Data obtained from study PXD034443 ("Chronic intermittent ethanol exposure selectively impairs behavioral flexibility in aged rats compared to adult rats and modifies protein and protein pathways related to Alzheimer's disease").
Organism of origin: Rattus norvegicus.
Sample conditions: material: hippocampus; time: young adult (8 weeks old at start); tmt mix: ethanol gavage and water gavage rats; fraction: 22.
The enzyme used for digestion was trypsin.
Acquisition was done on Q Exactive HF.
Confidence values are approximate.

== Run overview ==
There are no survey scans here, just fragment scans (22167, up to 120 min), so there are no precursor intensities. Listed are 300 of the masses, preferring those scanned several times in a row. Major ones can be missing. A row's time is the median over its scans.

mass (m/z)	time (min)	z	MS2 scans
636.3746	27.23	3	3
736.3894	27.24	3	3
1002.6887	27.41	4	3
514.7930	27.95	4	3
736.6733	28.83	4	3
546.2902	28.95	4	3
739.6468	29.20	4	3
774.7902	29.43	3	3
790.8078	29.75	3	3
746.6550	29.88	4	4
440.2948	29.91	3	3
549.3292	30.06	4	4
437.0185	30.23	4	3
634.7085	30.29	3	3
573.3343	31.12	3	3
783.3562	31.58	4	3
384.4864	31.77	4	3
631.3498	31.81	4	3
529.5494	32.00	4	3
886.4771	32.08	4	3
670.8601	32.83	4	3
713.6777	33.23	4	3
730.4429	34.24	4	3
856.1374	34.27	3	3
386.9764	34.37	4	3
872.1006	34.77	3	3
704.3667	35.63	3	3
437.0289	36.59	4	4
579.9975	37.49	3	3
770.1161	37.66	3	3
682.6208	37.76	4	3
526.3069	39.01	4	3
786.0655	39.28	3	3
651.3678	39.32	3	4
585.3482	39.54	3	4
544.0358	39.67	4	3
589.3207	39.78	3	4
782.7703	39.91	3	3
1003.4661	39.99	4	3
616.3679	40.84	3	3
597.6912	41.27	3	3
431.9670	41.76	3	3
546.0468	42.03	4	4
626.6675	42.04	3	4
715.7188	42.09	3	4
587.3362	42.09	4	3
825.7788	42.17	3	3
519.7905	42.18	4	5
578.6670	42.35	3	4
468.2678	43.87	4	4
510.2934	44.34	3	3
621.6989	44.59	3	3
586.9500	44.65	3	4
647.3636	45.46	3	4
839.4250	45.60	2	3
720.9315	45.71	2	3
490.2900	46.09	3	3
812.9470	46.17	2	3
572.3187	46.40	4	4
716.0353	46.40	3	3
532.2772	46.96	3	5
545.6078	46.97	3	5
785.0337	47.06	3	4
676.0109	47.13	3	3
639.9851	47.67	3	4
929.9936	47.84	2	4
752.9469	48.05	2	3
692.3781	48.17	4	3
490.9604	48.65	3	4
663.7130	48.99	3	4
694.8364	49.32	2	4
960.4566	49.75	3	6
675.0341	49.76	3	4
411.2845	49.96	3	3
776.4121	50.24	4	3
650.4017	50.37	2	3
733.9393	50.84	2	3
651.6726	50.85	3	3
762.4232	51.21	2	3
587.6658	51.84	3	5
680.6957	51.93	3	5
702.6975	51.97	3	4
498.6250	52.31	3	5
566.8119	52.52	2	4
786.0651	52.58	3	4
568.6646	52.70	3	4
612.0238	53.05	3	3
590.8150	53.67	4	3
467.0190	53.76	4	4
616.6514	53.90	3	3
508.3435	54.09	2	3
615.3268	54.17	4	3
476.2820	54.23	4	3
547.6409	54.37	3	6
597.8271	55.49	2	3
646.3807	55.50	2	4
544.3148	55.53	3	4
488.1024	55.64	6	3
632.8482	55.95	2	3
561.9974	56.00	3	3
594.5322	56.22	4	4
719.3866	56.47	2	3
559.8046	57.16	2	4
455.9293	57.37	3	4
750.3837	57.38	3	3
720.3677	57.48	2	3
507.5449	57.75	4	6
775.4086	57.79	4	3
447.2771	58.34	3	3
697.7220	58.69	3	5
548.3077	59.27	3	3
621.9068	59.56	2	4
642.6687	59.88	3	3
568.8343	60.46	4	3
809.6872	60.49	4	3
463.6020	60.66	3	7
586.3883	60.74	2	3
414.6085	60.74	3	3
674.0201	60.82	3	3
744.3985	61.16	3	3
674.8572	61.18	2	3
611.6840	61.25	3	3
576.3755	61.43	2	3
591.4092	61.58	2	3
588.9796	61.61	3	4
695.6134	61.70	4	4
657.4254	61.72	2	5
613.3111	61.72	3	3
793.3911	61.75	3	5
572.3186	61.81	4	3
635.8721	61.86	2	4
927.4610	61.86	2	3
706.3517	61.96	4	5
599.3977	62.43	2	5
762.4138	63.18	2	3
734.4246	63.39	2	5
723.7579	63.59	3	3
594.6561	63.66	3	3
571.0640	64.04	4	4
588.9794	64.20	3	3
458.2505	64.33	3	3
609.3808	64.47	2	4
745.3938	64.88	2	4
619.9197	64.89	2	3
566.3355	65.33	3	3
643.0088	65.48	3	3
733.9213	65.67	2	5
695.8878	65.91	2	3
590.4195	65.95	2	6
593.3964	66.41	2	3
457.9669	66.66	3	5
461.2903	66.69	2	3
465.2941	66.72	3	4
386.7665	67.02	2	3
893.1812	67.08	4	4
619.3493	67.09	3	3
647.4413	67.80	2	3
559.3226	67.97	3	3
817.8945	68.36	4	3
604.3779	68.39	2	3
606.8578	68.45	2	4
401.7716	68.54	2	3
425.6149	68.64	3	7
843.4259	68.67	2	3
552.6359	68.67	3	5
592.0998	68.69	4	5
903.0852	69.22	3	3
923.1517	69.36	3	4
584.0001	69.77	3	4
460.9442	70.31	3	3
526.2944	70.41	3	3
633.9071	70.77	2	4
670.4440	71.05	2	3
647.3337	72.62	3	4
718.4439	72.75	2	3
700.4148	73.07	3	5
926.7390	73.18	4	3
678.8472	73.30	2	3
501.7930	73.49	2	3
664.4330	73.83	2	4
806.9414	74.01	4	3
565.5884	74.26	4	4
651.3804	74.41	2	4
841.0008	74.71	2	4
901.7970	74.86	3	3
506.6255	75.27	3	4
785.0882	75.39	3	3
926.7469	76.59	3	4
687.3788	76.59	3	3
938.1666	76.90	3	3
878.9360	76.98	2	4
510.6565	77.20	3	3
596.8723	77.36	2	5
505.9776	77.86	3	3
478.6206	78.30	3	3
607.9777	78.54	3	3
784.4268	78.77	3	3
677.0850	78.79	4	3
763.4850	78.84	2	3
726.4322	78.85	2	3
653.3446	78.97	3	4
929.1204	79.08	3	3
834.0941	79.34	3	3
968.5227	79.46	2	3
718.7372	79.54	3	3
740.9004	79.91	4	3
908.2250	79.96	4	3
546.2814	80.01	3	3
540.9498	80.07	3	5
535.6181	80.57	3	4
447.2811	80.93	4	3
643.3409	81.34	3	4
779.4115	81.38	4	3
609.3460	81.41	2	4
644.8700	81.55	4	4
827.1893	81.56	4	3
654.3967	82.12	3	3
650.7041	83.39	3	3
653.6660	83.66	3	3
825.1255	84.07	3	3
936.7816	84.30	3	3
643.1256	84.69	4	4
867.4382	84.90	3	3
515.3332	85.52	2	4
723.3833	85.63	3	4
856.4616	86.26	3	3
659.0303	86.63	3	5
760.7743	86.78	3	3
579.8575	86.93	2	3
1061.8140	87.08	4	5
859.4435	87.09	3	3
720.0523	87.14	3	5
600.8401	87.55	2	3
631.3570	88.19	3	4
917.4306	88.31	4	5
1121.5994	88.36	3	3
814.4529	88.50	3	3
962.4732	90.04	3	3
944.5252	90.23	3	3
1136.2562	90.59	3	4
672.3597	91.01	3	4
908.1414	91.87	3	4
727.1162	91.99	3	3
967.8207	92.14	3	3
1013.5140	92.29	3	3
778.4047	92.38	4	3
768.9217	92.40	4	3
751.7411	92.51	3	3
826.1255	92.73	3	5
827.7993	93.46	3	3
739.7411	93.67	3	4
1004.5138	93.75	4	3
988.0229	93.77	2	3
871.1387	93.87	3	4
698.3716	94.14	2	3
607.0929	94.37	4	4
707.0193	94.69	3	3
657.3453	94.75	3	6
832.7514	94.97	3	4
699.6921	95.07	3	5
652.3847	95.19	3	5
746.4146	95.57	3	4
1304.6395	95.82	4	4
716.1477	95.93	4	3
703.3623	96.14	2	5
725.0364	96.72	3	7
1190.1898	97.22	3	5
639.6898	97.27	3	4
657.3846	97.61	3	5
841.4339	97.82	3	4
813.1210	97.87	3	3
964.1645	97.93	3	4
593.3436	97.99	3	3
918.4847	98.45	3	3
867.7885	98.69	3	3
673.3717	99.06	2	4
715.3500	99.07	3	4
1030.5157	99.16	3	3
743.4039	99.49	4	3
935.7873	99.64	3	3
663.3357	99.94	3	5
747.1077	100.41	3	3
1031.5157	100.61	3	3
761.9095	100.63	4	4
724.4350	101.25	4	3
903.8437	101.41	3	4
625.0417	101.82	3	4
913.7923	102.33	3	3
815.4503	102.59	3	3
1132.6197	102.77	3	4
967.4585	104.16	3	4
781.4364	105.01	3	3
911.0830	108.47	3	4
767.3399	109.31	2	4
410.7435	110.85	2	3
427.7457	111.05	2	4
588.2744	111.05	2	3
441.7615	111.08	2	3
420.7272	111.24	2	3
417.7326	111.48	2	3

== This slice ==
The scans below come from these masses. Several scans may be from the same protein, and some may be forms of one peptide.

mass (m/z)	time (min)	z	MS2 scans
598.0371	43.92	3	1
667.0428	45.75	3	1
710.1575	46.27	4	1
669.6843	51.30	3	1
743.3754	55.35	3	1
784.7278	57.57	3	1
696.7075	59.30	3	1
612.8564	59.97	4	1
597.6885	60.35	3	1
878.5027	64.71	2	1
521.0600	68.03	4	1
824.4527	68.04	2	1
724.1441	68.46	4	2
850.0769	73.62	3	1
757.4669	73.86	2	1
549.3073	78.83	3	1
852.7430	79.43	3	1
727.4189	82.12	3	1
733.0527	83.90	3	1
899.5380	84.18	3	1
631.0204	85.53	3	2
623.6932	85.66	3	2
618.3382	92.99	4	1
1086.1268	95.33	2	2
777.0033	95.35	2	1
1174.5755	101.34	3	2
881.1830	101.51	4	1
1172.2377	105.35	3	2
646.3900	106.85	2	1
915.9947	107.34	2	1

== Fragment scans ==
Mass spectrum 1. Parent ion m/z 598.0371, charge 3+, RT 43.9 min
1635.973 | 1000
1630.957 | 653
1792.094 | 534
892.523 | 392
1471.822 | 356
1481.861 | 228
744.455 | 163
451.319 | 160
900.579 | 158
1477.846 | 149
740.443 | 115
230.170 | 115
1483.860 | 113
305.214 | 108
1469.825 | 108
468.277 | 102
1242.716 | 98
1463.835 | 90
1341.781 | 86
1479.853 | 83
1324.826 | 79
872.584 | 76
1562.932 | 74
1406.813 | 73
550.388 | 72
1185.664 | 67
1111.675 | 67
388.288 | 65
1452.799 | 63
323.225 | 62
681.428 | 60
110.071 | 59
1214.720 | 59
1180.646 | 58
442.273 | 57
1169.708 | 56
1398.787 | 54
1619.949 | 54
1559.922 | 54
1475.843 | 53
Fragment annotation:
  451.319 y1
  550.388 y2
  681.428 y3
  892.523 y5
  1324.826 y6
  468.277 b1
  900.579 b2
  1111.675 b4
  1242.716 b5
  1341.781 b6
  872.584 a2
  1214.720 a5
  1792.094 p
  305.214 intact tag
Likeliest peptide: [TMTpro]-YK[TMTpro]PNMVK[TMTpro], 0.99

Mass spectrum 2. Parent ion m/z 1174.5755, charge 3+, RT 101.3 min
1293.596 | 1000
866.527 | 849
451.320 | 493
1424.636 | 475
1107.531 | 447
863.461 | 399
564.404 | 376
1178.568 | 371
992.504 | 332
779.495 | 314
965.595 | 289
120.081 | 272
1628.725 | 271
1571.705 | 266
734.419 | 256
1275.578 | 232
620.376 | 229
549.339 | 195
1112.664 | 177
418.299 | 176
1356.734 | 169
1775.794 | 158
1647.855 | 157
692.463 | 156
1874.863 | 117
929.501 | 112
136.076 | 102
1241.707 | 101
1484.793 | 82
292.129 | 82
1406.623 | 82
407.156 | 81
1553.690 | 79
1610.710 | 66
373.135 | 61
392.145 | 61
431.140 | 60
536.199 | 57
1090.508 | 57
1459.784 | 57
Fragment annotation:
  451.320 y1
  564.404 y2
  692.463 y3
  779.495 y4
  866.527 y5
  965.595 y6
  1112.664 y7
  1241.707 y8
  1356.734 y9
  1484.793 y10
  1647.855 y11
  418.299 b1
  549.339 b2
  620.376 b3
  734.419 b4
  863.461 b5
  992.504 b6
  1107.531 b7
  1178.568 b8
  1293.596 b9
  1424.636 b10
  1571.705 b11
  1628.725 b12
  1775.794 b13
  1874.863 b14
  1090.508 b7-NH3
  1275.578 b9-H2O
  1406.623 b10-H2O
  1553.690 b11-H2O
  1610.710 b12-H2O
  292.129 internal-YQ
  373.135 internal-NEE
  392.145 internal-DEF
  407.156 internal-YQD
  431.140 internal-EDAD
  536.199 internal-YQDE
  120.081 immonium F
  136.076 immonium Y
Likeliest peptide: [TMTpro]-LMANEEDADMFGFVYQDEFVSSQLK[TMTpro], 0.99

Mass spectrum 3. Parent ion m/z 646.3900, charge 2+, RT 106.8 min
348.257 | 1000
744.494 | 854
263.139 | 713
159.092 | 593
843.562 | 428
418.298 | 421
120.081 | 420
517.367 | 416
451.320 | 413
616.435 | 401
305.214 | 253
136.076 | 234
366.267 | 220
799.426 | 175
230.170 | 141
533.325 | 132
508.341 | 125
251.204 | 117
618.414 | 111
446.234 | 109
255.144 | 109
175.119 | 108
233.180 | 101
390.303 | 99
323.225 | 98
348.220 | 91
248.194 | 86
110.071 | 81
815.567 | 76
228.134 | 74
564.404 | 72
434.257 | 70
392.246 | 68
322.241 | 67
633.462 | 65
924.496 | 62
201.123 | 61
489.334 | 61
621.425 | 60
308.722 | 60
Fragment annotation:
  263.139 y2
  418.298 b1
  517.367 b2
  616.435 b3
  744.494 b4
  843.562 b5
  390.303 a1
  815.567 a5
  228.134 internal-VQ
  120.081 immonium F
  159.092 immonium W
  305.214 intact tag
Likeliest peptide: [TMTpro]-IVVQVWPF, 0.99

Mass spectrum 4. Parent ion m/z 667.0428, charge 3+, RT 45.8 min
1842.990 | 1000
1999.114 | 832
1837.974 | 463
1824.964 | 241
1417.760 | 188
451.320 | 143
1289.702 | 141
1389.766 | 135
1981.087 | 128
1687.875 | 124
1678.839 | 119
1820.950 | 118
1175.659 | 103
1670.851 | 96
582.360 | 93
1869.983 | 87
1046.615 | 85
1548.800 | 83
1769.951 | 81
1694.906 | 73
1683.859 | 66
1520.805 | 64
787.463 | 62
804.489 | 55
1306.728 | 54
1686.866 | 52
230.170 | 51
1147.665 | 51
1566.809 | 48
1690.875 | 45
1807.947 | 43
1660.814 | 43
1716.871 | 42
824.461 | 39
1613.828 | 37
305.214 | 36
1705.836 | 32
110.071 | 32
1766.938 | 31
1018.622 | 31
Fragment annotation:
  451.320 y1
  582.360 y2
  824.461 y4
  804.489 b4
  1046.615 b6
  1175.659 b7
  1289.702 b8
  1417.760 b9
  1548.800 b10
  787.463 b4-NH3
  1018.622 a6
  1147.665 a7
  1389.766 a9
  1520.805 a10
  1999.114 p
  305.214 intact tag
Likeliest peptide: [TMTpro]-TRLELEENQMK[TMTpro], 0.99

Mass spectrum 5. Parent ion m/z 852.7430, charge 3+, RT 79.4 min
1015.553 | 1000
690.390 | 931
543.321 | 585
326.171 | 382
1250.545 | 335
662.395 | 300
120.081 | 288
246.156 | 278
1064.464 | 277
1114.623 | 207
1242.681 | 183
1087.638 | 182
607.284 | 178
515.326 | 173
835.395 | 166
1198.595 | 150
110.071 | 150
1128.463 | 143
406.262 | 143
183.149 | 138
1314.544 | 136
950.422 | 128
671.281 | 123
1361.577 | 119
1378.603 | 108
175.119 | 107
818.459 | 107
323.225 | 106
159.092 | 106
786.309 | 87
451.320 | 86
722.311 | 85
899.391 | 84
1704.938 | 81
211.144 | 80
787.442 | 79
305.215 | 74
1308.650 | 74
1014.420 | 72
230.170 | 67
Fragment annotation:
  175.119 y1
  246.156 y2
  671.281 y5
  786.309 y6
  899.391 y7
  1014.420 y8
  1128.463 y9
  1314.544 y10
  406.262 b1
  543.321 b2
  690.390 b3
  787.442 b4
  1015.553 b6
  1114.623 b7
  1242.681 b8
  607.284 y5-CH4SO
  722.311 y6-CH4SO
  835.395 y7-CH4SO
  950.422 y8-CH4SO
  1064.464 y9-CH4SO
  1250.545 y10-CH4SO
  1378.603 y11-CH4SO
  515.326 a2
  662.395 a3
  183.149 internal-PL-CO
  211.144 internal-PL
  326.171 internal-PLD
  110.071 immonium H
  120.081 immonium F
  159.092 immonium W
  305.215 intact tag
Likeliest peptide: [TMTpro]-THFPLDVQWNDLDYM[Oxidation]DAR, 0.99

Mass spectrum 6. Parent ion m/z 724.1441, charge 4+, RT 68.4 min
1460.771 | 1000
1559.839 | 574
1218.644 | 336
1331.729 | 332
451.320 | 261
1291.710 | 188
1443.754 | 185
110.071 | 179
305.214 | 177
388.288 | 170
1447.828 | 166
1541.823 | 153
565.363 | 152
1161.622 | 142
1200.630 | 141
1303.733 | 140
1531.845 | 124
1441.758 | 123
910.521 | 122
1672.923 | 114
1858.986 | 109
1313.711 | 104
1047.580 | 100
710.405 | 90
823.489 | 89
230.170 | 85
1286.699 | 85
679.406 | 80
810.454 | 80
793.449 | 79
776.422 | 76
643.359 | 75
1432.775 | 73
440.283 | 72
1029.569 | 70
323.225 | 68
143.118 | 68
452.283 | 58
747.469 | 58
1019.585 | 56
Fragment annotation:
  451.320 y1
  565.363 y2
  679.406 y3
  793.449 y4
  710.405 b3
  823.489 b4
  910.521 b5
  1047.580 b6
  1161.622 b7
  1218.644 b8
  1331.729 b9
  1460.771 b10
  1559.839 b11
  1672.923 b12
  1858.986 b14
  776.422 y4-NH3
  1029.569 b6-H2O
  1200.630 b8-H2O
  1313.711 b9-H2O
  1443.754 b10-NH3
  1541.823 b11-H2O
  1019.585 a6
  1303.733 a9
  1432.775 a10
  1531.845 a11
  110.071 immonium H
  305.214 intact tag
Likeliest peptide: [TMTpro]-ELYLSHNGIEVIEGLENNNK[TMTpro], 0.99

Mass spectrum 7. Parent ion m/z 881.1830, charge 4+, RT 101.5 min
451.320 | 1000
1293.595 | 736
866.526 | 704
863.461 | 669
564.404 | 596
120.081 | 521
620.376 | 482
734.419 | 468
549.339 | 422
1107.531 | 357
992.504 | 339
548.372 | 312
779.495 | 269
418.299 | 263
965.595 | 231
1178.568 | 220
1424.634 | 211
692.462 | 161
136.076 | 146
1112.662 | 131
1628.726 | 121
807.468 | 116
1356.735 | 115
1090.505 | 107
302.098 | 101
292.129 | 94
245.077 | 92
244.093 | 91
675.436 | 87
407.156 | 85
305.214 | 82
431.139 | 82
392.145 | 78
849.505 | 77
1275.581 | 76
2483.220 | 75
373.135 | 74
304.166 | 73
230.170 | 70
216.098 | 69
Same neutral mass as scan 2, in a different charge state and at about the same time. Recurring here: that scan's y1, y2, y3, y4, y5, y6, y7 and y9.
Fragment annotation:
  451.320 y1
  564.404 y2
  692.462 y3
  779.495 y4
  866.526 y5
  965.595 y6
  1112.662 y7
  1356.735 y9
  418.299 b1
  549.339 b2
  620.376 b3
  734.419 b4
  863.461 b5
  992.504 b6
  1107.531 b7
  1178.568 b8
  1293.595 b9
  1424.634 b10
  1628.726 b12
  675.436 y3-NH3
  849.505 y5-NH3
  1090.505 b7-NH3
  1275.581 b9-H2O
  216.098 internal-SQ
  244.093 internal-NE
  245.077 internal-ED
  292.129 internal-YQ
  302.098 internal-DAD
  304.166 internal-GFV
  373.135 internal-NEE
  392.145 internal-DEF
  407.156 internal-YQD
  431.139 internal-EDAD
  120.081 immonium F
  136.076 immonium Y
  305.214 intact tag
Likeliest peptide: [TMTpro]-LMANEEDADMFGFVYQDEFVSSQLK[TMTpro], 0.99

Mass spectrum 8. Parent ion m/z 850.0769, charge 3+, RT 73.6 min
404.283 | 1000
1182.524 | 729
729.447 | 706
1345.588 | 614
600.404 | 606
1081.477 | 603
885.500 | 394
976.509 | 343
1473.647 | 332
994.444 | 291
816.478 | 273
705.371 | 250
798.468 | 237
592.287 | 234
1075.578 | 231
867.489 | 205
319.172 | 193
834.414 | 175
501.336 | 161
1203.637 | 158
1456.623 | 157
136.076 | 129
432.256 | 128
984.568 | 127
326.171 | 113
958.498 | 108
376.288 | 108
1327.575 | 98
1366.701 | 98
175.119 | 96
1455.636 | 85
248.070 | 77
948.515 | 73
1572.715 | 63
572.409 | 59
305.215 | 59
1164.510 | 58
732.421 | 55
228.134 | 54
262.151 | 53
Fragment annotation:
  175.119 y1
  262.151 y2
  319.172 y3
  432.256 y4
  592.287 y5
  705.371 y6
  834.414 y7
  994.444 y8
  1081.477 y9
  1182.524 y10
  1345.588 y11
  1473.647 y12
  1572.715 y13
  404.283 b1
  501.336 b2
  600.404 b3
  729.447 b4
  816.478 b5
  976.509 b6
  1075.578 b7
  1203.637 b8
  1366.701 b9
  1164.510 y10-H2O
  1327.575 y11-H2O
  1455.636 y12-H2O
  1456.623 y12-NH3
  798.468 b5-H2O
  958.498 b6-H2O
  376.288 a1
  572.409 a3
  948.515 a6
  228.134 internal-VQ
  248.070 internal-SC[Carbamidomethyl]
  326.171 internal-PVE
  136.076 immonium Y
  305.215 intact tag
Likeliest peptide: [TMTpro]-VPVESC[Carbamidomethyl]VQYTSC[Carbamidomethyl]ELC[Carbamidomethyl]LGSR, 0.99

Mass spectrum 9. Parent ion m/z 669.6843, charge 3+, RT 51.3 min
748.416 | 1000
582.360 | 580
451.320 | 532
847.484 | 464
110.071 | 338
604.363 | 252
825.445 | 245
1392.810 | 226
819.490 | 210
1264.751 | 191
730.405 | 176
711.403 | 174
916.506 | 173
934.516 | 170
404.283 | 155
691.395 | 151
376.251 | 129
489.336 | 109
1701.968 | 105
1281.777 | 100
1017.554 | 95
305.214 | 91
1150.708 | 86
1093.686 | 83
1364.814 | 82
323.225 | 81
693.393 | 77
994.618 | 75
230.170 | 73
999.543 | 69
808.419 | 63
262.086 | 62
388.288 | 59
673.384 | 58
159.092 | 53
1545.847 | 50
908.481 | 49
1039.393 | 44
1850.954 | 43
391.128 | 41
Fragment annotation:
  451.320 y1
  582.360 y2
  711.403 y3
  825.445 y4
  376.251 b1
  489.336 b2
  604.363 b3
  691.395 b4
  748.416 b5
  847.484 b6
  934.516 b7
  693.393 y3-H2O
  808.419 y4-NH3
  908.481 y5-CH4SO
  673.384 b4-H2O
  730.405 b5-H2O
  916.506 b7-H2O
  1017.554 b8-H2O
  819.490 a6
  262.086 internal-M[Oxidation]N
  391.128 internal-M[Oxidation]NE
  305.214 intact tag
Likeliest peptide: [TMTpro]-ALDSGVSTM[Oxidation]NEMK[TMTpro], 0.99

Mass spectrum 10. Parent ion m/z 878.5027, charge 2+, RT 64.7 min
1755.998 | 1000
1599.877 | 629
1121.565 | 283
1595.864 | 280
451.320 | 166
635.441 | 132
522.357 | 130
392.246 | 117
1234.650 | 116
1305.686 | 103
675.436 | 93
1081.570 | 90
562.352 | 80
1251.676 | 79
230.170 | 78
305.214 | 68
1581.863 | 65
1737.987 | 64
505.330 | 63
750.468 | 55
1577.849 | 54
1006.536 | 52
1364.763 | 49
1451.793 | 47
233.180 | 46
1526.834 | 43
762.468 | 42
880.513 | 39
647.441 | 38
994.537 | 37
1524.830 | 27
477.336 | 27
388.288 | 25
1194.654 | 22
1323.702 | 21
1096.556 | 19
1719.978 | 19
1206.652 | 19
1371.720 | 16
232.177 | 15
Fragment annotation:
  451.320 y1
  522.357 y2
  635.441 y3
  750.468 y4
  994.537 y6
  1081.570 y7
  1194.654 y8
  1251.676 y9
  1364.763 y10
  392.246 b1
  505.330 b2
  562.352 b3
  675.436 b4
  762.468 b5
  1006.536 b7
  1121.565 b8
  1234.650 b9
  1305.686 b10
  477.336 a2
  647.441 a4
  1206.652 a9
  1755.998 p
  305.214 intact tag
Likeliest peptide: [TMTpro]-SLGLSDEDIAK[TMTpro], 0.99

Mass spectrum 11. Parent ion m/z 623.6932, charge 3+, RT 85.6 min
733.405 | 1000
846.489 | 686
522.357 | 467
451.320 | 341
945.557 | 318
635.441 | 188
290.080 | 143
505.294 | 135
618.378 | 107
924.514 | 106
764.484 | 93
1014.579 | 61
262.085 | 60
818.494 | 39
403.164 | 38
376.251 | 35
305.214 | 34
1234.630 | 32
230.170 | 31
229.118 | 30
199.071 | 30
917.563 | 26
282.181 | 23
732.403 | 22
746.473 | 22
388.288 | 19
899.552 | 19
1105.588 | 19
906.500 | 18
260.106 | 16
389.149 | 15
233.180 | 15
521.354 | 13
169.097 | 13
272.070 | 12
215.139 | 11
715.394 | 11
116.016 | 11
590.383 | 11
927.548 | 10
Fragment annotation:
  451.320 y1
  522.357 y2
  635.441 y3
  764.484 y4
  924.514 y5
  376.251 b1
  505.294 b2
  618.378 b3
  733.405 b4
  846.489 b5
  945.557 b6
  1105.588 b7
  1234.630 b8
  746.473 y4-H2O
  906.500 y5-H2O
  715.394 b4-H2O
  927.548 b6-H2O
  590.383 a3
  818.494 a5
  917.563 a6
  229.118 internal-ID
  260.106 internal-VC[Carbamidomethyl]
  262.085 internal-C[Carbamidomethyl]E-CO
  272.070 internal-C[Carbamidomethyl]E-H2O
  290.080 internal-C[Carbamidomethyl]E
  389.149 internal-VC[Carbamidomethyl]E
  403.164 internal-C[Carbamidomethyl]EL
  305.214 intact tag
Likeliest peptide: [TMTpro]-AEIDLVC[Carbamidomethyl]ELAK[TMTpro], 0.99

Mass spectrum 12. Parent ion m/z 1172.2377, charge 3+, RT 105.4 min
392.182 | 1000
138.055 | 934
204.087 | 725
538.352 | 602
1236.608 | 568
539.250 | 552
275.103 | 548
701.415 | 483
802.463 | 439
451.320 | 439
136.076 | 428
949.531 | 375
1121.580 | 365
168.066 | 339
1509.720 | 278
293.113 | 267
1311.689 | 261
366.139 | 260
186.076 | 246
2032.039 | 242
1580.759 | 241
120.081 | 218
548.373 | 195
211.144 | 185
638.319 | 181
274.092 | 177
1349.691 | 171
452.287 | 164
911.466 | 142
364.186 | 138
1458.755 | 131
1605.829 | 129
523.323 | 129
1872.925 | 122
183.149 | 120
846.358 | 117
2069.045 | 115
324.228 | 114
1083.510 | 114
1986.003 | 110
Fragment annotation:
  451.320 y1
  538.352 y2
  701.415 y3
  802.463 y4
  949.531 y5
  1121.580 y7
  1236.608 y8
  1349.691 y9
  1509.720 y10
  1580.759 y11
  2032.039 y15
  293.113 b2
  392.182 b3
  539.250 b4
  638.319 b5
  275.103 b2-H2O
  364.186 a3
  183.149 internal-PL-CO
  211.144 internal-PL
  324.228 internal-PLL
  452.287 internal-PLLQ
  523.323 internal-PLLQA
  120.081 immonium F
  136.076 immonium Y
Likeliest peptide: [Acetyl]-SYVFVNDSSQTNVPLLQAC[Carbamidomethyl]IDGDFTYSK[TMTpro], 0.99

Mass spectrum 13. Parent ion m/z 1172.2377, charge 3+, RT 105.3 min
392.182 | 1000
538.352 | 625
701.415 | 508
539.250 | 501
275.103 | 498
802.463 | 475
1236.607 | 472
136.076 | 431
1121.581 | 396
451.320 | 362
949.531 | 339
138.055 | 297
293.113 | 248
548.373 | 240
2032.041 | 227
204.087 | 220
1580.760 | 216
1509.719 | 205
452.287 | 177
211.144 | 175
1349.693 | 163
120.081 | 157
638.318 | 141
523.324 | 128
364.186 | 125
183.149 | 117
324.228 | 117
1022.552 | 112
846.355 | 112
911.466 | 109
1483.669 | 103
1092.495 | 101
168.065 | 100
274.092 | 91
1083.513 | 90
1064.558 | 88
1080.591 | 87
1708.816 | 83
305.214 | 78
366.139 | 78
Same precursor as scan 12 and at about the same time. Shared peaks include that scan's y4, y5, y7, y8, y9, y10, y11 and y15.
Fragment annotation:
  451.320 y1
  538.352 y2
  701.415 y3
  802.463 y4
  949.531 y5
  1064.558 y6
  1121.581 y7
  1236.607 y8
  1349.693 y9
  1509.719 y10
  1580.760 y11
  1708.816 y12
  2032.041 y15
  293.113 b2
  392.182 b3
  539.250 b4
  638.318 b5
  1483.669 b13
  275.103 b2-H2O
  364.186 a3
  183.149 internal-PL-CO
  211.144 internal-PL
  324.228 internal-PLL
  452.287 internal-PLLQ
  523.324 internal-PLLQA
  120.081 immonium F
  136.076 immonium Y
  305.214 intact tag
Likeliest peptide: [Acetyl]-SYVFVNDSSQTNVPLLQAC[Carbamidomethyl]IDGDFTYSK[TMTpro], 0.99

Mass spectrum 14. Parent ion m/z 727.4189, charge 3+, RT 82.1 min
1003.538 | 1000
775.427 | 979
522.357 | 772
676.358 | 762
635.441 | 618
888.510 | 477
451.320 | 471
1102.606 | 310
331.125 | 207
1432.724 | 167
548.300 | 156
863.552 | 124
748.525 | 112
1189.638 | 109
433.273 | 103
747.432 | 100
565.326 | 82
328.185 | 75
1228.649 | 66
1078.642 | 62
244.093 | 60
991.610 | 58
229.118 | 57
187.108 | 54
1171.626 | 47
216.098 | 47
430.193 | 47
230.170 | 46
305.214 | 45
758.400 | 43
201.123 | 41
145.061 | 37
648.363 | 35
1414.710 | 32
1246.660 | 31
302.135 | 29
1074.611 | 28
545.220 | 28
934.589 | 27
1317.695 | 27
Fragment annotation:
  451.320 y1
  522.357 y2
  635.441 y3
  748.525 y4
  863.552 y5
  934.589 y6
  991.610 y7
  1078.642 y8
  433.273 b1
  548.300 b2
  676.358 b3
  775.427 b4
  888.510 b5
  1003.538 b6
  1102.606 b7
  1189.638 b8
  1246.660 b9
  1317.695 b10
  1432.724 b11
  758.400 b4-NH3
  1171.626 b8-H2O
  1228.649 b9-H2O
  1414.710 b11-H2O
  648.363 a3
  747.432 a4
  1074.611 a7
  145.061 internal-SG
  187.108 internal-VS
  201.123 internal-LD-CO
  216.098 internal-SGA
  229.118 internal-LD
  244.093 internal-DQ
  302.135 internal-DVS
  328.185 internal-VLD
  331.125 internal-SGAD
  305.214 intact tag
Likeliest peptide: [TMTpro]-QDQVLDVSGADILAK[TMTpro], 0.99

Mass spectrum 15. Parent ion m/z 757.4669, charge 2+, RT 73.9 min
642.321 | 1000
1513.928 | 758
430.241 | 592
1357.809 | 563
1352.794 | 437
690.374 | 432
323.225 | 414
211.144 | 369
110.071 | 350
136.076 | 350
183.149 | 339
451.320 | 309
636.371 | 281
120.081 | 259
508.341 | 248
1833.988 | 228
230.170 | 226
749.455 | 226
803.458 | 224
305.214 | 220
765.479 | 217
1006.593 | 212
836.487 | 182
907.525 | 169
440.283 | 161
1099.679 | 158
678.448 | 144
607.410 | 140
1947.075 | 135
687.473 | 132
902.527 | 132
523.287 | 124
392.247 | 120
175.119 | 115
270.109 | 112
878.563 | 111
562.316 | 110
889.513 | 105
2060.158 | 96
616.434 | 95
Fragment annotation:
  451.320 y1
  508.341 y2
  607.410 y3
  678.448 y4
  765.479 y5
  878.563 y6
  392.247 b1
  523.287 b2
  636.371 b3
  749.455 b4
  836.487 b5
  907.525 b6
  1006.593 b7
  889.513 b6-H2O
  1513.928 p
  305.214 intact tag
Likeliest peptide: [TMTpro]-SMLLSAVGK[TMTpro], 0.99

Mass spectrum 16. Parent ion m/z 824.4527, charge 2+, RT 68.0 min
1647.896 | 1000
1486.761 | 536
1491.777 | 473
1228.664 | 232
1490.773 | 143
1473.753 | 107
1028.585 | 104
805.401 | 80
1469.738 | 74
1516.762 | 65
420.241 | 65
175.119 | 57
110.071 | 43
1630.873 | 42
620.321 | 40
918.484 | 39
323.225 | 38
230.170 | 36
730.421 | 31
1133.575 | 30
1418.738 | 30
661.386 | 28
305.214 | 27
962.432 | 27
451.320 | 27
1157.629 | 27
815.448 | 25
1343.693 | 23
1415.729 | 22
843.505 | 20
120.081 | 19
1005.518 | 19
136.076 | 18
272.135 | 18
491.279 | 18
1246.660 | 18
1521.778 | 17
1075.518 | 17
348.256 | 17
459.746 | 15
Fragment annotation:
  175.119 y1
  730.421 y6
  843.505 y7
  1028.585 y9
  1157.629 y10
  1228.664 y11
  420.241 b1
  491.279 b2
  620.321 b3
  805.401 b5
  918.484 b6
  1005.518 b7
  1133.575 b8
  1246.660 b9
  272.135 y2-NH3
  815.448 p-H2O 2+
  1647.896 p
  305.214 intact tag
Likeliest peptide: [TMTpro]-DAEGQISQLLNR, 0.99

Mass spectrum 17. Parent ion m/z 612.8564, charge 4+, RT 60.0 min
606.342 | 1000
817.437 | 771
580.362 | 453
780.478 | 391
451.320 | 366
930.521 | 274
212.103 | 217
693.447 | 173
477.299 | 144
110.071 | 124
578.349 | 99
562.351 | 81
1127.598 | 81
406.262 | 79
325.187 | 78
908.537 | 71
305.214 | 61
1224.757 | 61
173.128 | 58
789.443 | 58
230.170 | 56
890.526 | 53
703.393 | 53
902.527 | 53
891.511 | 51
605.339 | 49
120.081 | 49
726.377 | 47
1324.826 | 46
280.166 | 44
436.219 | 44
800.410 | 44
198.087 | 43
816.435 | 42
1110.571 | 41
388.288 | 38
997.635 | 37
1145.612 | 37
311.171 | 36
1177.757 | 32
Fragment annotation: -
Likeliest peptide: unassigned

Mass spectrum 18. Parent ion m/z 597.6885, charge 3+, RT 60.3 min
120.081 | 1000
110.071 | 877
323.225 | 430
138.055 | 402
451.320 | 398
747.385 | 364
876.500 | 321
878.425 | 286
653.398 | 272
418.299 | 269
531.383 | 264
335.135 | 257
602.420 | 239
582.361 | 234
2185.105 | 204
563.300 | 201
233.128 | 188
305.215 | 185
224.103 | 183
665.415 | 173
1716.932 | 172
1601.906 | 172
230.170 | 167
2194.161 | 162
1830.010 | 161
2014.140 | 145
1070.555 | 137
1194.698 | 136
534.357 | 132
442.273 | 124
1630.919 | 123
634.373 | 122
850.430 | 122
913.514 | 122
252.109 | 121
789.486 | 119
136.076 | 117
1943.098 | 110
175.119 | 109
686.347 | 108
Fragment annotation:
  451.320 y1
  665.415 y3
  634.373 b3
  876.500 b5
  110.071 immonium H
  305.215 intact tag
Likeliest peptide: [TMTpro]-SLELEHIDVK[TMTpro], 0.50

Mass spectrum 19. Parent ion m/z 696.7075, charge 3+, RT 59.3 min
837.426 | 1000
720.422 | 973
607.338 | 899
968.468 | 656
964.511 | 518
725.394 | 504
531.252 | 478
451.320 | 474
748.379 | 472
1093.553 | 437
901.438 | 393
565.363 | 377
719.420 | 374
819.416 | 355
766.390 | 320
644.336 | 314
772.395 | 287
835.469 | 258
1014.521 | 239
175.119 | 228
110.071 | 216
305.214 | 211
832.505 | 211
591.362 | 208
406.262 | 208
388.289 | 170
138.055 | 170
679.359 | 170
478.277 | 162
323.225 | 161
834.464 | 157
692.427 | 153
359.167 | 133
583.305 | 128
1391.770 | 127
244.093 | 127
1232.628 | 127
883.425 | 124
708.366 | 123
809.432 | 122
Fragment annotation:
  451.320 y1
  565.363 y2
  725.394 y3
  478.277 b5
  591.362 b6
  719.420 b7
  832.505 b8
  708.366 y3-NH3
  1232.628 b12-H2O
  110.071 immonium H
  305.214 intact tag
Likeliest peptide: VHGLALQISEDSLC[Carbamidomethyl]NK[TMTpro], 0.90

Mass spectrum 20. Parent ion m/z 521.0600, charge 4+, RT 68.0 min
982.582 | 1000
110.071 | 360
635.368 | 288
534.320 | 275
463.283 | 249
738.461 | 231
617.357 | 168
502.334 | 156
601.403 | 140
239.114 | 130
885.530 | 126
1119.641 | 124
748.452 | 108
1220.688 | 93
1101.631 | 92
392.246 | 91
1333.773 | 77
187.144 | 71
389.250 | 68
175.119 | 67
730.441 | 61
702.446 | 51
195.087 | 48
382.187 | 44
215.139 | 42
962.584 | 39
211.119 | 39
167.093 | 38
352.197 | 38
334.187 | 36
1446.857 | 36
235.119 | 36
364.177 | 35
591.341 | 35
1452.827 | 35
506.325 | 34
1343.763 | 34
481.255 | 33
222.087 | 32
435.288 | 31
Fragment annotation:
  175.119 y1
  389.250 y3
  502.334 y4
  601.403 y5
  738.461 y6
  885.530 y7
  982.582 y8
  1119.641 y9
  1220.688 y10
  1333.773 y11
  1446.857 y12
  392.246 b1
  463.283 b2
  534.320 b3
  635.368 b4
  748.452 b5
  962.584 b7
  1343.763 b10
  1101.631 y9-H2O
  617.357 b4-H2O
  730.441 b5-H2O
  435.288 a2
  506.325 a3
  187.144 internal-TL-CO
  211.119 internal-TH-CO
  215.139 internal-TL
  235.119 internal-HP
  239.114 internal-TH
  334.187 internal-ITH-H2O
  352.197 internal-ITH
  382.187 internal-HPF
  481.255 internal-PFHV
  110.071 immonium H
Likeliest peptide: [TMTpro]-SAATLITHPFHVITLR, 0.99

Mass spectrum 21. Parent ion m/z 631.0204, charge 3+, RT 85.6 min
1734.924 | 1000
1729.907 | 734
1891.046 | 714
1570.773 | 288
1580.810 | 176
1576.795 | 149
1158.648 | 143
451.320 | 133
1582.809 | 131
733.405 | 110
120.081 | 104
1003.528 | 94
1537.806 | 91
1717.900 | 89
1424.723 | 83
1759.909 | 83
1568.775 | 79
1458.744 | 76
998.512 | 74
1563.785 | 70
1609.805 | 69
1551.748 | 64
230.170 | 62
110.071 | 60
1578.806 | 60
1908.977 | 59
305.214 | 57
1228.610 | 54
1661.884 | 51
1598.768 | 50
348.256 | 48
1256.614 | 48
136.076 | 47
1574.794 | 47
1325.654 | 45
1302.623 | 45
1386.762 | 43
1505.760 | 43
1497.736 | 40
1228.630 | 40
Fragment annotation:
  451.320 y1
  1158.648 y7
  1386.762 y9
  733.405 b4
  1256.614 b8
  348.256 a1
  1891.046 p
  305.214 intact tag
Likeliest peptide: [TMTpro]-AEIDLVC[Carbamidomethyl]ELAK[TMTpro] with a sodium ion in place of a proton (+21.982 Da); the site is not settled, 0.35

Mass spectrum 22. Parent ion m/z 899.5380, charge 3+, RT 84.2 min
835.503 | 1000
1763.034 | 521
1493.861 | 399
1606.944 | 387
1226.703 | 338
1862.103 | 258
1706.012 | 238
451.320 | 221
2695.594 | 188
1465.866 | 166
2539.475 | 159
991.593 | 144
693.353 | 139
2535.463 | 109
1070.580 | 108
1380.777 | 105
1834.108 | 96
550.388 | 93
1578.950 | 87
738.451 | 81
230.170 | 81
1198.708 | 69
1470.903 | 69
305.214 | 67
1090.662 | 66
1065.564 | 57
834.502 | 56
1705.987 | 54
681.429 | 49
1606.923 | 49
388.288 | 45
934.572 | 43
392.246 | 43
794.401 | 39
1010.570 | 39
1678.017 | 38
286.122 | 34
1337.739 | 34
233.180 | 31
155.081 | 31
Fragment annotation:
  451.320 y1
  550.388 y2
  681.429 y3
  738.451 y4
  835.503 y5
  934.572 y6
  991.593 y7
  1090.662 y8
  1470.903 y12
  392.246 b1
  693.353 b3
  794.401 b4
  1226.703 b5
  1380.777 b7
  1493.861 b8
  1606.944 b9
  1706.012 b10
  1763.034 b11
  1862.103 b12
  1198.708 a5
  1465.866 a8
  1578.950 a9
  1678.017 a10
  1834.108 a12
  155.081 internal-PG
  286.122 internal-PGM
  305.214 intact tag
Likeliest peptide: [TMTpro]-SWDTK[TMTpro]PGLLVGVPGMVK[TMTpro], 0.99

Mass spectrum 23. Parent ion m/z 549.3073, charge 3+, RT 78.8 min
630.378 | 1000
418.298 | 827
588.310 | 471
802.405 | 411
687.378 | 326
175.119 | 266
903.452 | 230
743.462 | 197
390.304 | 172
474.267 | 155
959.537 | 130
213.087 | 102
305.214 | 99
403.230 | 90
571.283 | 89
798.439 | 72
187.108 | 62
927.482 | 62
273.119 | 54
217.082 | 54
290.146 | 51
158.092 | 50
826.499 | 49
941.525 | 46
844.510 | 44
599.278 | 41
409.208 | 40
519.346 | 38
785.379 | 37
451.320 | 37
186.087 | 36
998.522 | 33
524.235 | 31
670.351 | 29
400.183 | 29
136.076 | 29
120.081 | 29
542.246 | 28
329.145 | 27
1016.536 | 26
Fragment annotation:
  175.119 y1
  290.146 y2
  403.230 y3
  474.267 y4
  588.310 y5
  687.378 y6
  802.405 y7
  903.452 y8
  1016.536 y9
  418.298 b1
  630.378 b3
  743.462 b4
  844.510 b5
  959.537 b6
  158.092 y1-NH3
  273.119 y2-NH3
  571.283 y5-NH3
  670.351 y6-NH3
  785.379 y7-NH3
  998.522 y9-H2O
  826.499 b5-H2O
  941.525 b6-H2O
  390.304 a1
  186.087 internal-NA
  213.087 internal-PD
  217.082 internal-TD
  329.145 internal-DVN
  400.183 internal-DVNA
  542.246 internal-PDLTD
  305.214 intact tag
Likeliest peptide: [TMTpro]-IPDLTDVNAIDR, 0.99

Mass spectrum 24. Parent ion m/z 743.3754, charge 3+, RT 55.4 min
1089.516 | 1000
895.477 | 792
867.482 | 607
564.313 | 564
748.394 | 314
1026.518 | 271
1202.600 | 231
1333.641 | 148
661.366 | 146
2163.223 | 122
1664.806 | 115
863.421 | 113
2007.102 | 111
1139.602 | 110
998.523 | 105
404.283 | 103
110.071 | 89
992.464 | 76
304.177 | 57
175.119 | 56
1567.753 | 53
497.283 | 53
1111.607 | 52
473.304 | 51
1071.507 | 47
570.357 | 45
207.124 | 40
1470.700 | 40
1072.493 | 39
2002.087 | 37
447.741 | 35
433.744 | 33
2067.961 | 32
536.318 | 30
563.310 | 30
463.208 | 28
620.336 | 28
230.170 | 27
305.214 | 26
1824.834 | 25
Fragment annotation:
  175.119 y1
  620.336 y6
  748.394 y8
  863.421 y9
  992.464 y10
  1089.516 y11
  1202.600 y12
  1333.641 y13
  1470.700 y14
  1567.753 y15
  1664.806 y16
  1824.834 y17
  404.283 b1
  564.313 b2
  661.366 b3
  895.477 b5
  1026.518 b6
  1139.602 b7
  1071.507 y11-H2O
  1072.493 y11-NH3
  536.318 a2
  867.482 a5
  998.523 a6
  1111.607 a7
  463.208 internal-PPHM
  110.071 immonium H
  305.214 intact tag
Likeliest peptide: [TMTpro]-VC[Carbamidomethyl]PPHMLPEDGASLSSAR, 0.99

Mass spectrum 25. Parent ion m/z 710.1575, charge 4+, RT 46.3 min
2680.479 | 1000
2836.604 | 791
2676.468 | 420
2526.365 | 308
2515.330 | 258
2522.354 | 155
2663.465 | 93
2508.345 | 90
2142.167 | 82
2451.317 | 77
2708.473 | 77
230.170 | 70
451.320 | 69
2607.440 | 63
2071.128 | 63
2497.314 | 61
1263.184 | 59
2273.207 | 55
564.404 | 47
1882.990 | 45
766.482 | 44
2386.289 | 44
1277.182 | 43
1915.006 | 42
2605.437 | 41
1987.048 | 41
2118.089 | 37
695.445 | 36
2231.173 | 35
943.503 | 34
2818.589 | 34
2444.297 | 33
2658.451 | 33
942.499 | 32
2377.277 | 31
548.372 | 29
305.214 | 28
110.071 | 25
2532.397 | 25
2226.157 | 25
Fragment annotation:
  451.320 y1
  564.404 y2
  695.445 y3
  766.482 y4
  305.214 intact tag
Likeliest peptide: [TMTpro]-QK[TMTpro]EEEEK[TMTpro]EEAMLK[TMTpro], 0.90

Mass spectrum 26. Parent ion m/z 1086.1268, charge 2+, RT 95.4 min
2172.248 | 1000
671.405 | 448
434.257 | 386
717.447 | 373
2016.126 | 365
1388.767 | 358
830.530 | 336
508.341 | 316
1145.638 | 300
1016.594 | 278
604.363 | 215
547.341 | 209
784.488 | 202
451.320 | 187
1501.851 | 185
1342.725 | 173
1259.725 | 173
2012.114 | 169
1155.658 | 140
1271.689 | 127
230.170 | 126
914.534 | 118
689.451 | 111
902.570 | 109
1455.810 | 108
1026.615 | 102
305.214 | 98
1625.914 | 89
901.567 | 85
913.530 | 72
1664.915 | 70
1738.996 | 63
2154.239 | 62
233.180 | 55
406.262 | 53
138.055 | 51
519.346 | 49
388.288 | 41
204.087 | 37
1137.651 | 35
Fragment annotation:
  451.320 y1
  508.341 y2
  671.405 y3
  784.488 y4
  913.530 y5
  1026.615 y6
  1155.658 y7
  434.257 b1
  547.341 b2
  604.363 b3
  717.447 b4
  830.530 b5
  901.567 b6
  1016.594 b7
  1145.638 b8
  1137.651 y7-H2O
  406.262 a1
  519.346 a2
  689.451 a4
  305.214 intact tag
Likeliest peptide: [TMTpro]-EIGLLADEIEIYGK[TMTpro], 0.99

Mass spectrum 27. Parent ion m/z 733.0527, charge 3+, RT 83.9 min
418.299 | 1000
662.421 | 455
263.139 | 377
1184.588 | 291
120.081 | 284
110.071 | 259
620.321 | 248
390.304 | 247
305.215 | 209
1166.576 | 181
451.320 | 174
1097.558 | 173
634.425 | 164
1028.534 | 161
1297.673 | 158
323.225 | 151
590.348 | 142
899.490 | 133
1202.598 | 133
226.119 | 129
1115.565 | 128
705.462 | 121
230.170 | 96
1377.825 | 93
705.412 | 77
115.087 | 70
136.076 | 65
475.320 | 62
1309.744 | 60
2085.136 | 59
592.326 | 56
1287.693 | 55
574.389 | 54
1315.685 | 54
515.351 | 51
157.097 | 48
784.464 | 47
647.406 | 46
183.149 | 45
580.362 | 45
Fragment annotation:
  263.139 y2
  418.299 b1
  647.406 b3
  784.464 b4
  899.490 b5
  1028.534 b6
  1115.565 b7
  1202.598 b8
  1315.685 b9
  1097.558 b7-H2O
  1184.588 b8-H2O
  1297.673 b9-H2O
  390.304 a1
  1287.693 a9
  226.119 internal-PQ
  110.071 immonium H
  120.081 immonium F
  305.215 intact tag
Likeliest peptide: [TMTpro]-LQTHDESSLPLPQPSPF, 0.99

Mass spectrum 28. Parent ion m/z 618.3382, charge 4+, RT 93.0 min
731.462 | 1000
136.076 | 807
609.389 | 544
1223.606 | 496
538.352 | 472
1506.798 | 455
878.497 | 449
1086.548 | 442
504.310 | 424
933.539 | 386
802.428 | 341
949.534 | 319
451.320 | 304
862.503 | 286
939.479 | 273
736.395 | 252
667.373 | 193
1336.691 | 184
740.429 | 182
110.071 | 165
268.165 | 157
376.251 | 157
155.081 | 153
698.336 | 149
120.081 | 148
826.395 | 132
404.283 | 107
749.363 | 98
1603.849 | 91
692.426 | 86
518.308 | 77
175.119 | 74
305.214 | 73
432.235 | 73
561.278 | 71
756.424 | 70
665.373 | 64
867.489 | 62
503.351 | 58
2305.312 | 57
Fragment annotation:
  175.119 y1
  432.235 y3
  561.278 y4
  698.336 y5
  826.395 y6
  939.479 y7
  1086.548 y8
  1223.606 y9
  1336.691 y10
  1506.798 y12
  1603.849 y13
  802.428 y13 2+
  376.251 b1
  504.310 b2
  667.373 b3
  867.489 b5
  736.395 b4-H2O
  878.497 b13-NH3 2+
  155.081 internal-PG
  268.165 internal-LPG
  518.308 internal-PGILH
  665.373 internal-PGILHF
  110.071 immonium H
  120.081 immonium F
  136.076 immonium Y
  305.214 intact tag
Likeliest peptide: [TMTpro]-AQYSLPGILHFLQHEWAR, 0.99

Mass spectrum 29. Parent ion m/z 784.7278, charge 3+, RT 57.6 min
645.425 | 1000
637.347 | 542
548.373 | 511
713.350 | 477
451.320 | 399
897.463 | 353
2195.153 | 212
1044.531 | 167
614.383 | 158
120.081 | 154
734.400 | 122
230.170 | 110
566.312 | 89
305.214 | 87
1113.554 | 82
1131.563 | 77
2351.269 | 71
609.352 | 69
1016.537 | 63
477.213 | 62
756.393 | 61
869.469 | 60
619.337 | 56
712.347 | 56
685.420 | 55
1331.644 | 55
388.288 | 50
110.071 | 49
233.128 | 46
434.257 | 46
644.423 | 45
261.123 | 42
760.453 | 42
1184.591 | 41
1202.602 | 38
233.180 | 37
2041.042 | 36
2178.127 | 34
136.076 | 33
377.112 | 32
Fragment annotation:
  451.320 y1
  548.373 y2
  645.425 y3
  760.453 y4
  566.312 b3
  637.347 b4
  734.400 b5
  897.463 b6
  1044.531 b7
  1131.563 b8
  1202.602 b9
  1331.644 b10
  619.337 b4-H2O
  1113.554 b8-H2O
  1184.591 b9-H2O
  609.352 a4
  869.469 a6
  1016.537 a7
  233.128 internal-PY-CO
  261.123 internal-PY
  377.112 internal-C[Carbamidomethyl]TD
  120.081 immonium F
  136.076 immonium Y
  305.214 intact tag
Likeliest peptide: [TMTpro]-SSSAPYFSAEC[Carbamidomethyl]TDPPK[TMTpro], 0.99

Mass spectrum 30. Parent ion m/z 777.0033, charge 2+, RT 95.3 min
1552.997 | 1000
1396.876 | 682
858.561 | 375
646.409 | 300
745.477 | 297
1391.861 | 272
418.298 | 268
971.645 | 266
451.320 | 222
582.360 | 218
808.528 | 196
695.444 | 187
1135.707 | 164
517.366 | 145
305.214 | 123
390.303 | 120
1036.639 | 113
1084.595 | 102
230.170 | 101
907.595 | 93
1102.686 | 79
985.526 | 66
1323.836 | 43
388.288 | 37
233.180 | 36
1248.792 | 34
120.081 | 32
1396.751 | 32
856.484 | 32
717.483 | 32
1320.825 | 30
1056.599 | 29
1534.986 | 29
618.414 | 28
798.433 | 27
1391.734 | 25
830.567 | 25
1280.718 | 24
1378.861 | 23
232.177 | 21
Fragment annotation:
  451.320 y1
  582.360 y2
  695.444 y3
  808.528 y4
  907.595 y5
  1036.639 y6
  1135.707 y7
  418.298 b1
  517.366 b2
  646.409 b3
  745.477 b4
  858.561 b5
  971.645 b6
  1102.686 b7
  390.303 a1
  618.414 a3
  717.483 a4
  830.567 a5
  1552.997 p
  305.214 intact tag
Likeliest peptide: [TMTpro]-IVEVLLMK[TMTpro], 0.99

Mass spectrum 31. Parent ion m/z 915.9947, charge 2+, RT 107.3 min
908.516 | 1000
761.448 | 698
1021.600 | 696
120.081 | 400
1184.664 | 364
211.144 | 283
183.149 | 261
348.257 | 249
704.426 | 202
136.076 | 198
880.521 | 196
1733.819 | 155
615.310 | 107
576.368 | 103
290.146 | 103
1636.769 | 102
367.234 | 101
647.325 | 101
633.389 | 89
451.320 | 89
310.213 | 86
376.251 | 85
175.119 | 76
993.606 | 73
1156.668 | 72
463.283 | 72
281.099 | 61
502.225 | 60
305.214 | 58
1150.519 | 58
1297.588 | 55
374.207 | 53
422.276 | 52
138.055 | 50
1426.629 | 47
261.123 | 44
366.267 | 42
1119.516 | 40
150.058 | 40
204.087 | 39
Fragment annotation:
  150.058 y1
  281.099 y2
  647.325 y6
  376.251 b1
  463.283 b2
  576.368 b3
  633.389 b4
  704.426 b5
  761.448 b6
  908.516 b7
  1021.600 b8
  1184.664 b9
  348.257 a1
  880.521 a7
  993.606 a8
  1156.668 a9
  183.149 internal-PL-CO
  211.144 internal-PL
  261.123 internal-YP
  310.213 internal-PLV
  367.234 internal-PLVG
  374.207 internal-IYP
  120.081 immonium F
  136.076 immonium Y
  305.214 intact tag
Likeliest peptide: [TMTpro]-ASIGAGFIYPLVGMM, 0.99

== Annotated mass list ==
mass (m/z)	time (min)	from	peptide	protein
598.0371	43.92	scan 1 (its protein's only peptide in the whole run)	[TMTpro]-YK[TMTpro]PNMVK[TMTpro]	Prtfdc1 (rests on one peptide)
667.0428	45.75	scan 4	[TMTpro]-TRLELEENQMK[TMTpro]	Abcf2
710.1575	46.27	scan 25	[TMTpro]-QK[TMTpro]EEEEK[TMTpro]EEAMLK[TMTpro]	Rims1
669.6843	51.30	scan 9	[TMTpro]-ALDSGVSTM[Oxidation]NEMK[TMTpro]	Mtch2
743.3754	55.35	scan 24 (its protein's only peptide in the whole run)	[TMTpro]-VC[Carbamidomethyl]PPHMLPEDGASLSSAR	Mff (rests on one peptide)
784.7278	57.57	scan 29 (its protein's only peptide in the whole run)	[TMTpro]-SSSAPYFSAEC[Carbamidomethyl]TDPPK[TMTpro]	Tbck (rests on one peptide)
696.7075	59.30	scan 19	VHGLALQISEDSLC[Carbamidomethyl]NK[TMTpro]	Mthfd1l
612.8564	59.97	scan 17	unknown	-
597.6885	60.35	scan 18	[TMTpro]-SLELEHIDVK[TMTpro] (uncertain)	Lars1, if the peptide is right
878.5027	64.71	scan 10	[TMTpro]-SLGLSDEDIAK[TMTpro]	Lars1
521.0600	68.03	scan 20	[TMTpro]-SAATLITHPFHVITLR	Mtch2
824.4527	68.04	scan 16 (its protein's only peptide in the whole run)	[TMTpro]-DAEGQISQLLNR	Fam81a (rests on one peptide)
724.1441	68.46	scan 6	[TMTpro]-ELYLSHNGIEVIEGLENNNK[TMTpro]	Ppp1r7
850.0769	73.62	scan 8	[TMTpro]-VPVESC[Carbamidomethyl]VQYTSC[Carbamidomethyl]ELC[Carbamidomethyl]LGSR	Plxna1
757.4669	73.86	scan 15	[TMTpro]-SMLLSAVGK[TMTpro]	Abcf2
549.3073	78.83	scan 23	[TMTpro]-IPDLTDVNAIDR	Gabrb2 (or a close relative)
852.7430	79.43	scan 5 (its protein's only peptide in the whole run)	[TMTpro]-THFPLDVQWNDLDYM[Oxidation]DAR	Gaa (rests on one peptide)
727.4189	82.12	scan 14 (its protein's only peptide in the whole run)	[TMTpro]-QDQVLDVSGADILAK[TMTpro]	Abhd6 (rests on one peptide)
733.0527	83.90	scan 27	[TMTpro]-LQTHDESSLPLPQPSPF	Rims1
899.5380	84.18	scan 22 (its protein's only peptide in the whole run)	[TMTpro]-SWDTK[TMTpro]PGLLVGVPGMVK[TMTpro]	Ggt7 (rests on one peptide)
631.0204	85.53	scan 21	[TMTpro]-AEIDLVC[Carbamidomethyl]ELAK[TMTpro] with a sodium ion in place of a proton (+21.982 Da) (unlocalised) (only a guess)	Mthfd1l, if the peptide is right
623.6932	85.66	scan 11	[TMTpro]-AEIDLVC[Carbamidomethyl]ELAK[TMTpro]	Mthfd1l
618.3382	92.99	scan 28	[TMTpro]-AQYSLPGILHFLQHEWAR	Strn
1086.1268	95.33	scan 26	[TMTpro]-EIGLLADEIEIYGK[TMTpro]	Mthfd1l
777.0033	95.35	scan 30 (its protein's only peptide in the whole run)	[TMTpro]-IVEVLLMK[TMTpro]	Rbmx (rests on one peptide)
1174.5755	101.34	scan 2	[TMTpro]-LMANEEDADMFGFVYQDEFVSSQLK[TMTpro]	Plxna1
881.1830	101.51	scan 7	[TMTpro]-LMANEEDADMFGFVYQDEFVSSQLK[TMTpro]	Plxna1
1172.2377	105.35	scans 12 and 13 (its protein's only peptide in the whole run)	[Acetyl]-SYVFVNDSSQTNVPLLQAC[Carbamidomethyl]IDGDFTYSK[TMTpro]	Ankrd46 (rests on one peptide)
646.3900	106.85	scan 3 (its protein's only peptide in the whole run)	[TMTpro]-IVVQVWPF	Esyt1 (rests on one peptide)
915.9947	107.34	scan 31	[TMTpro]-ASIGAGFIYPLVGMM	Mthfd1l

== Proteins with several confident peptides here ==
- Scans 2, 7 and 8: 2 peptides of Plexin-A1 (Plxna1, A0A8I6AGW9). These scans cover residues 305-329 and 609-627 of its 1995 residues.
- Scans 4 and 15: 2 peptides of ATP binding cassette subfamily F member 2 (Abcf2, A0A096MIV5). These scans cover residues 129-137 and 320-330 of its 627 residues.
- Scans 9 and 20: 2 peptides of Mitochondrial carrier homolog 2 (Mtch2, A0A0G2K7P7). These scans cover residues 123-138 and 198-210 of its 294 residues.
- Scans 11, 19, 26 and 31: 4 peptides of Monofunctional C1-tetrahydrofolate synthase, mitochondrial (Mthfd1l, B2GUZ3). These scans cover residues 152-167, 379-392, 807-817 and 935-949 of its 977 residues. Scan 21 may belong here too.
- Scans 25 and 27: 2 peptides of Regulating synaptic membrane exocytosis protein 1 (Rims1, Q9JIR4). These scans cover residues 43-55 and 881-897 of its 1615 residues.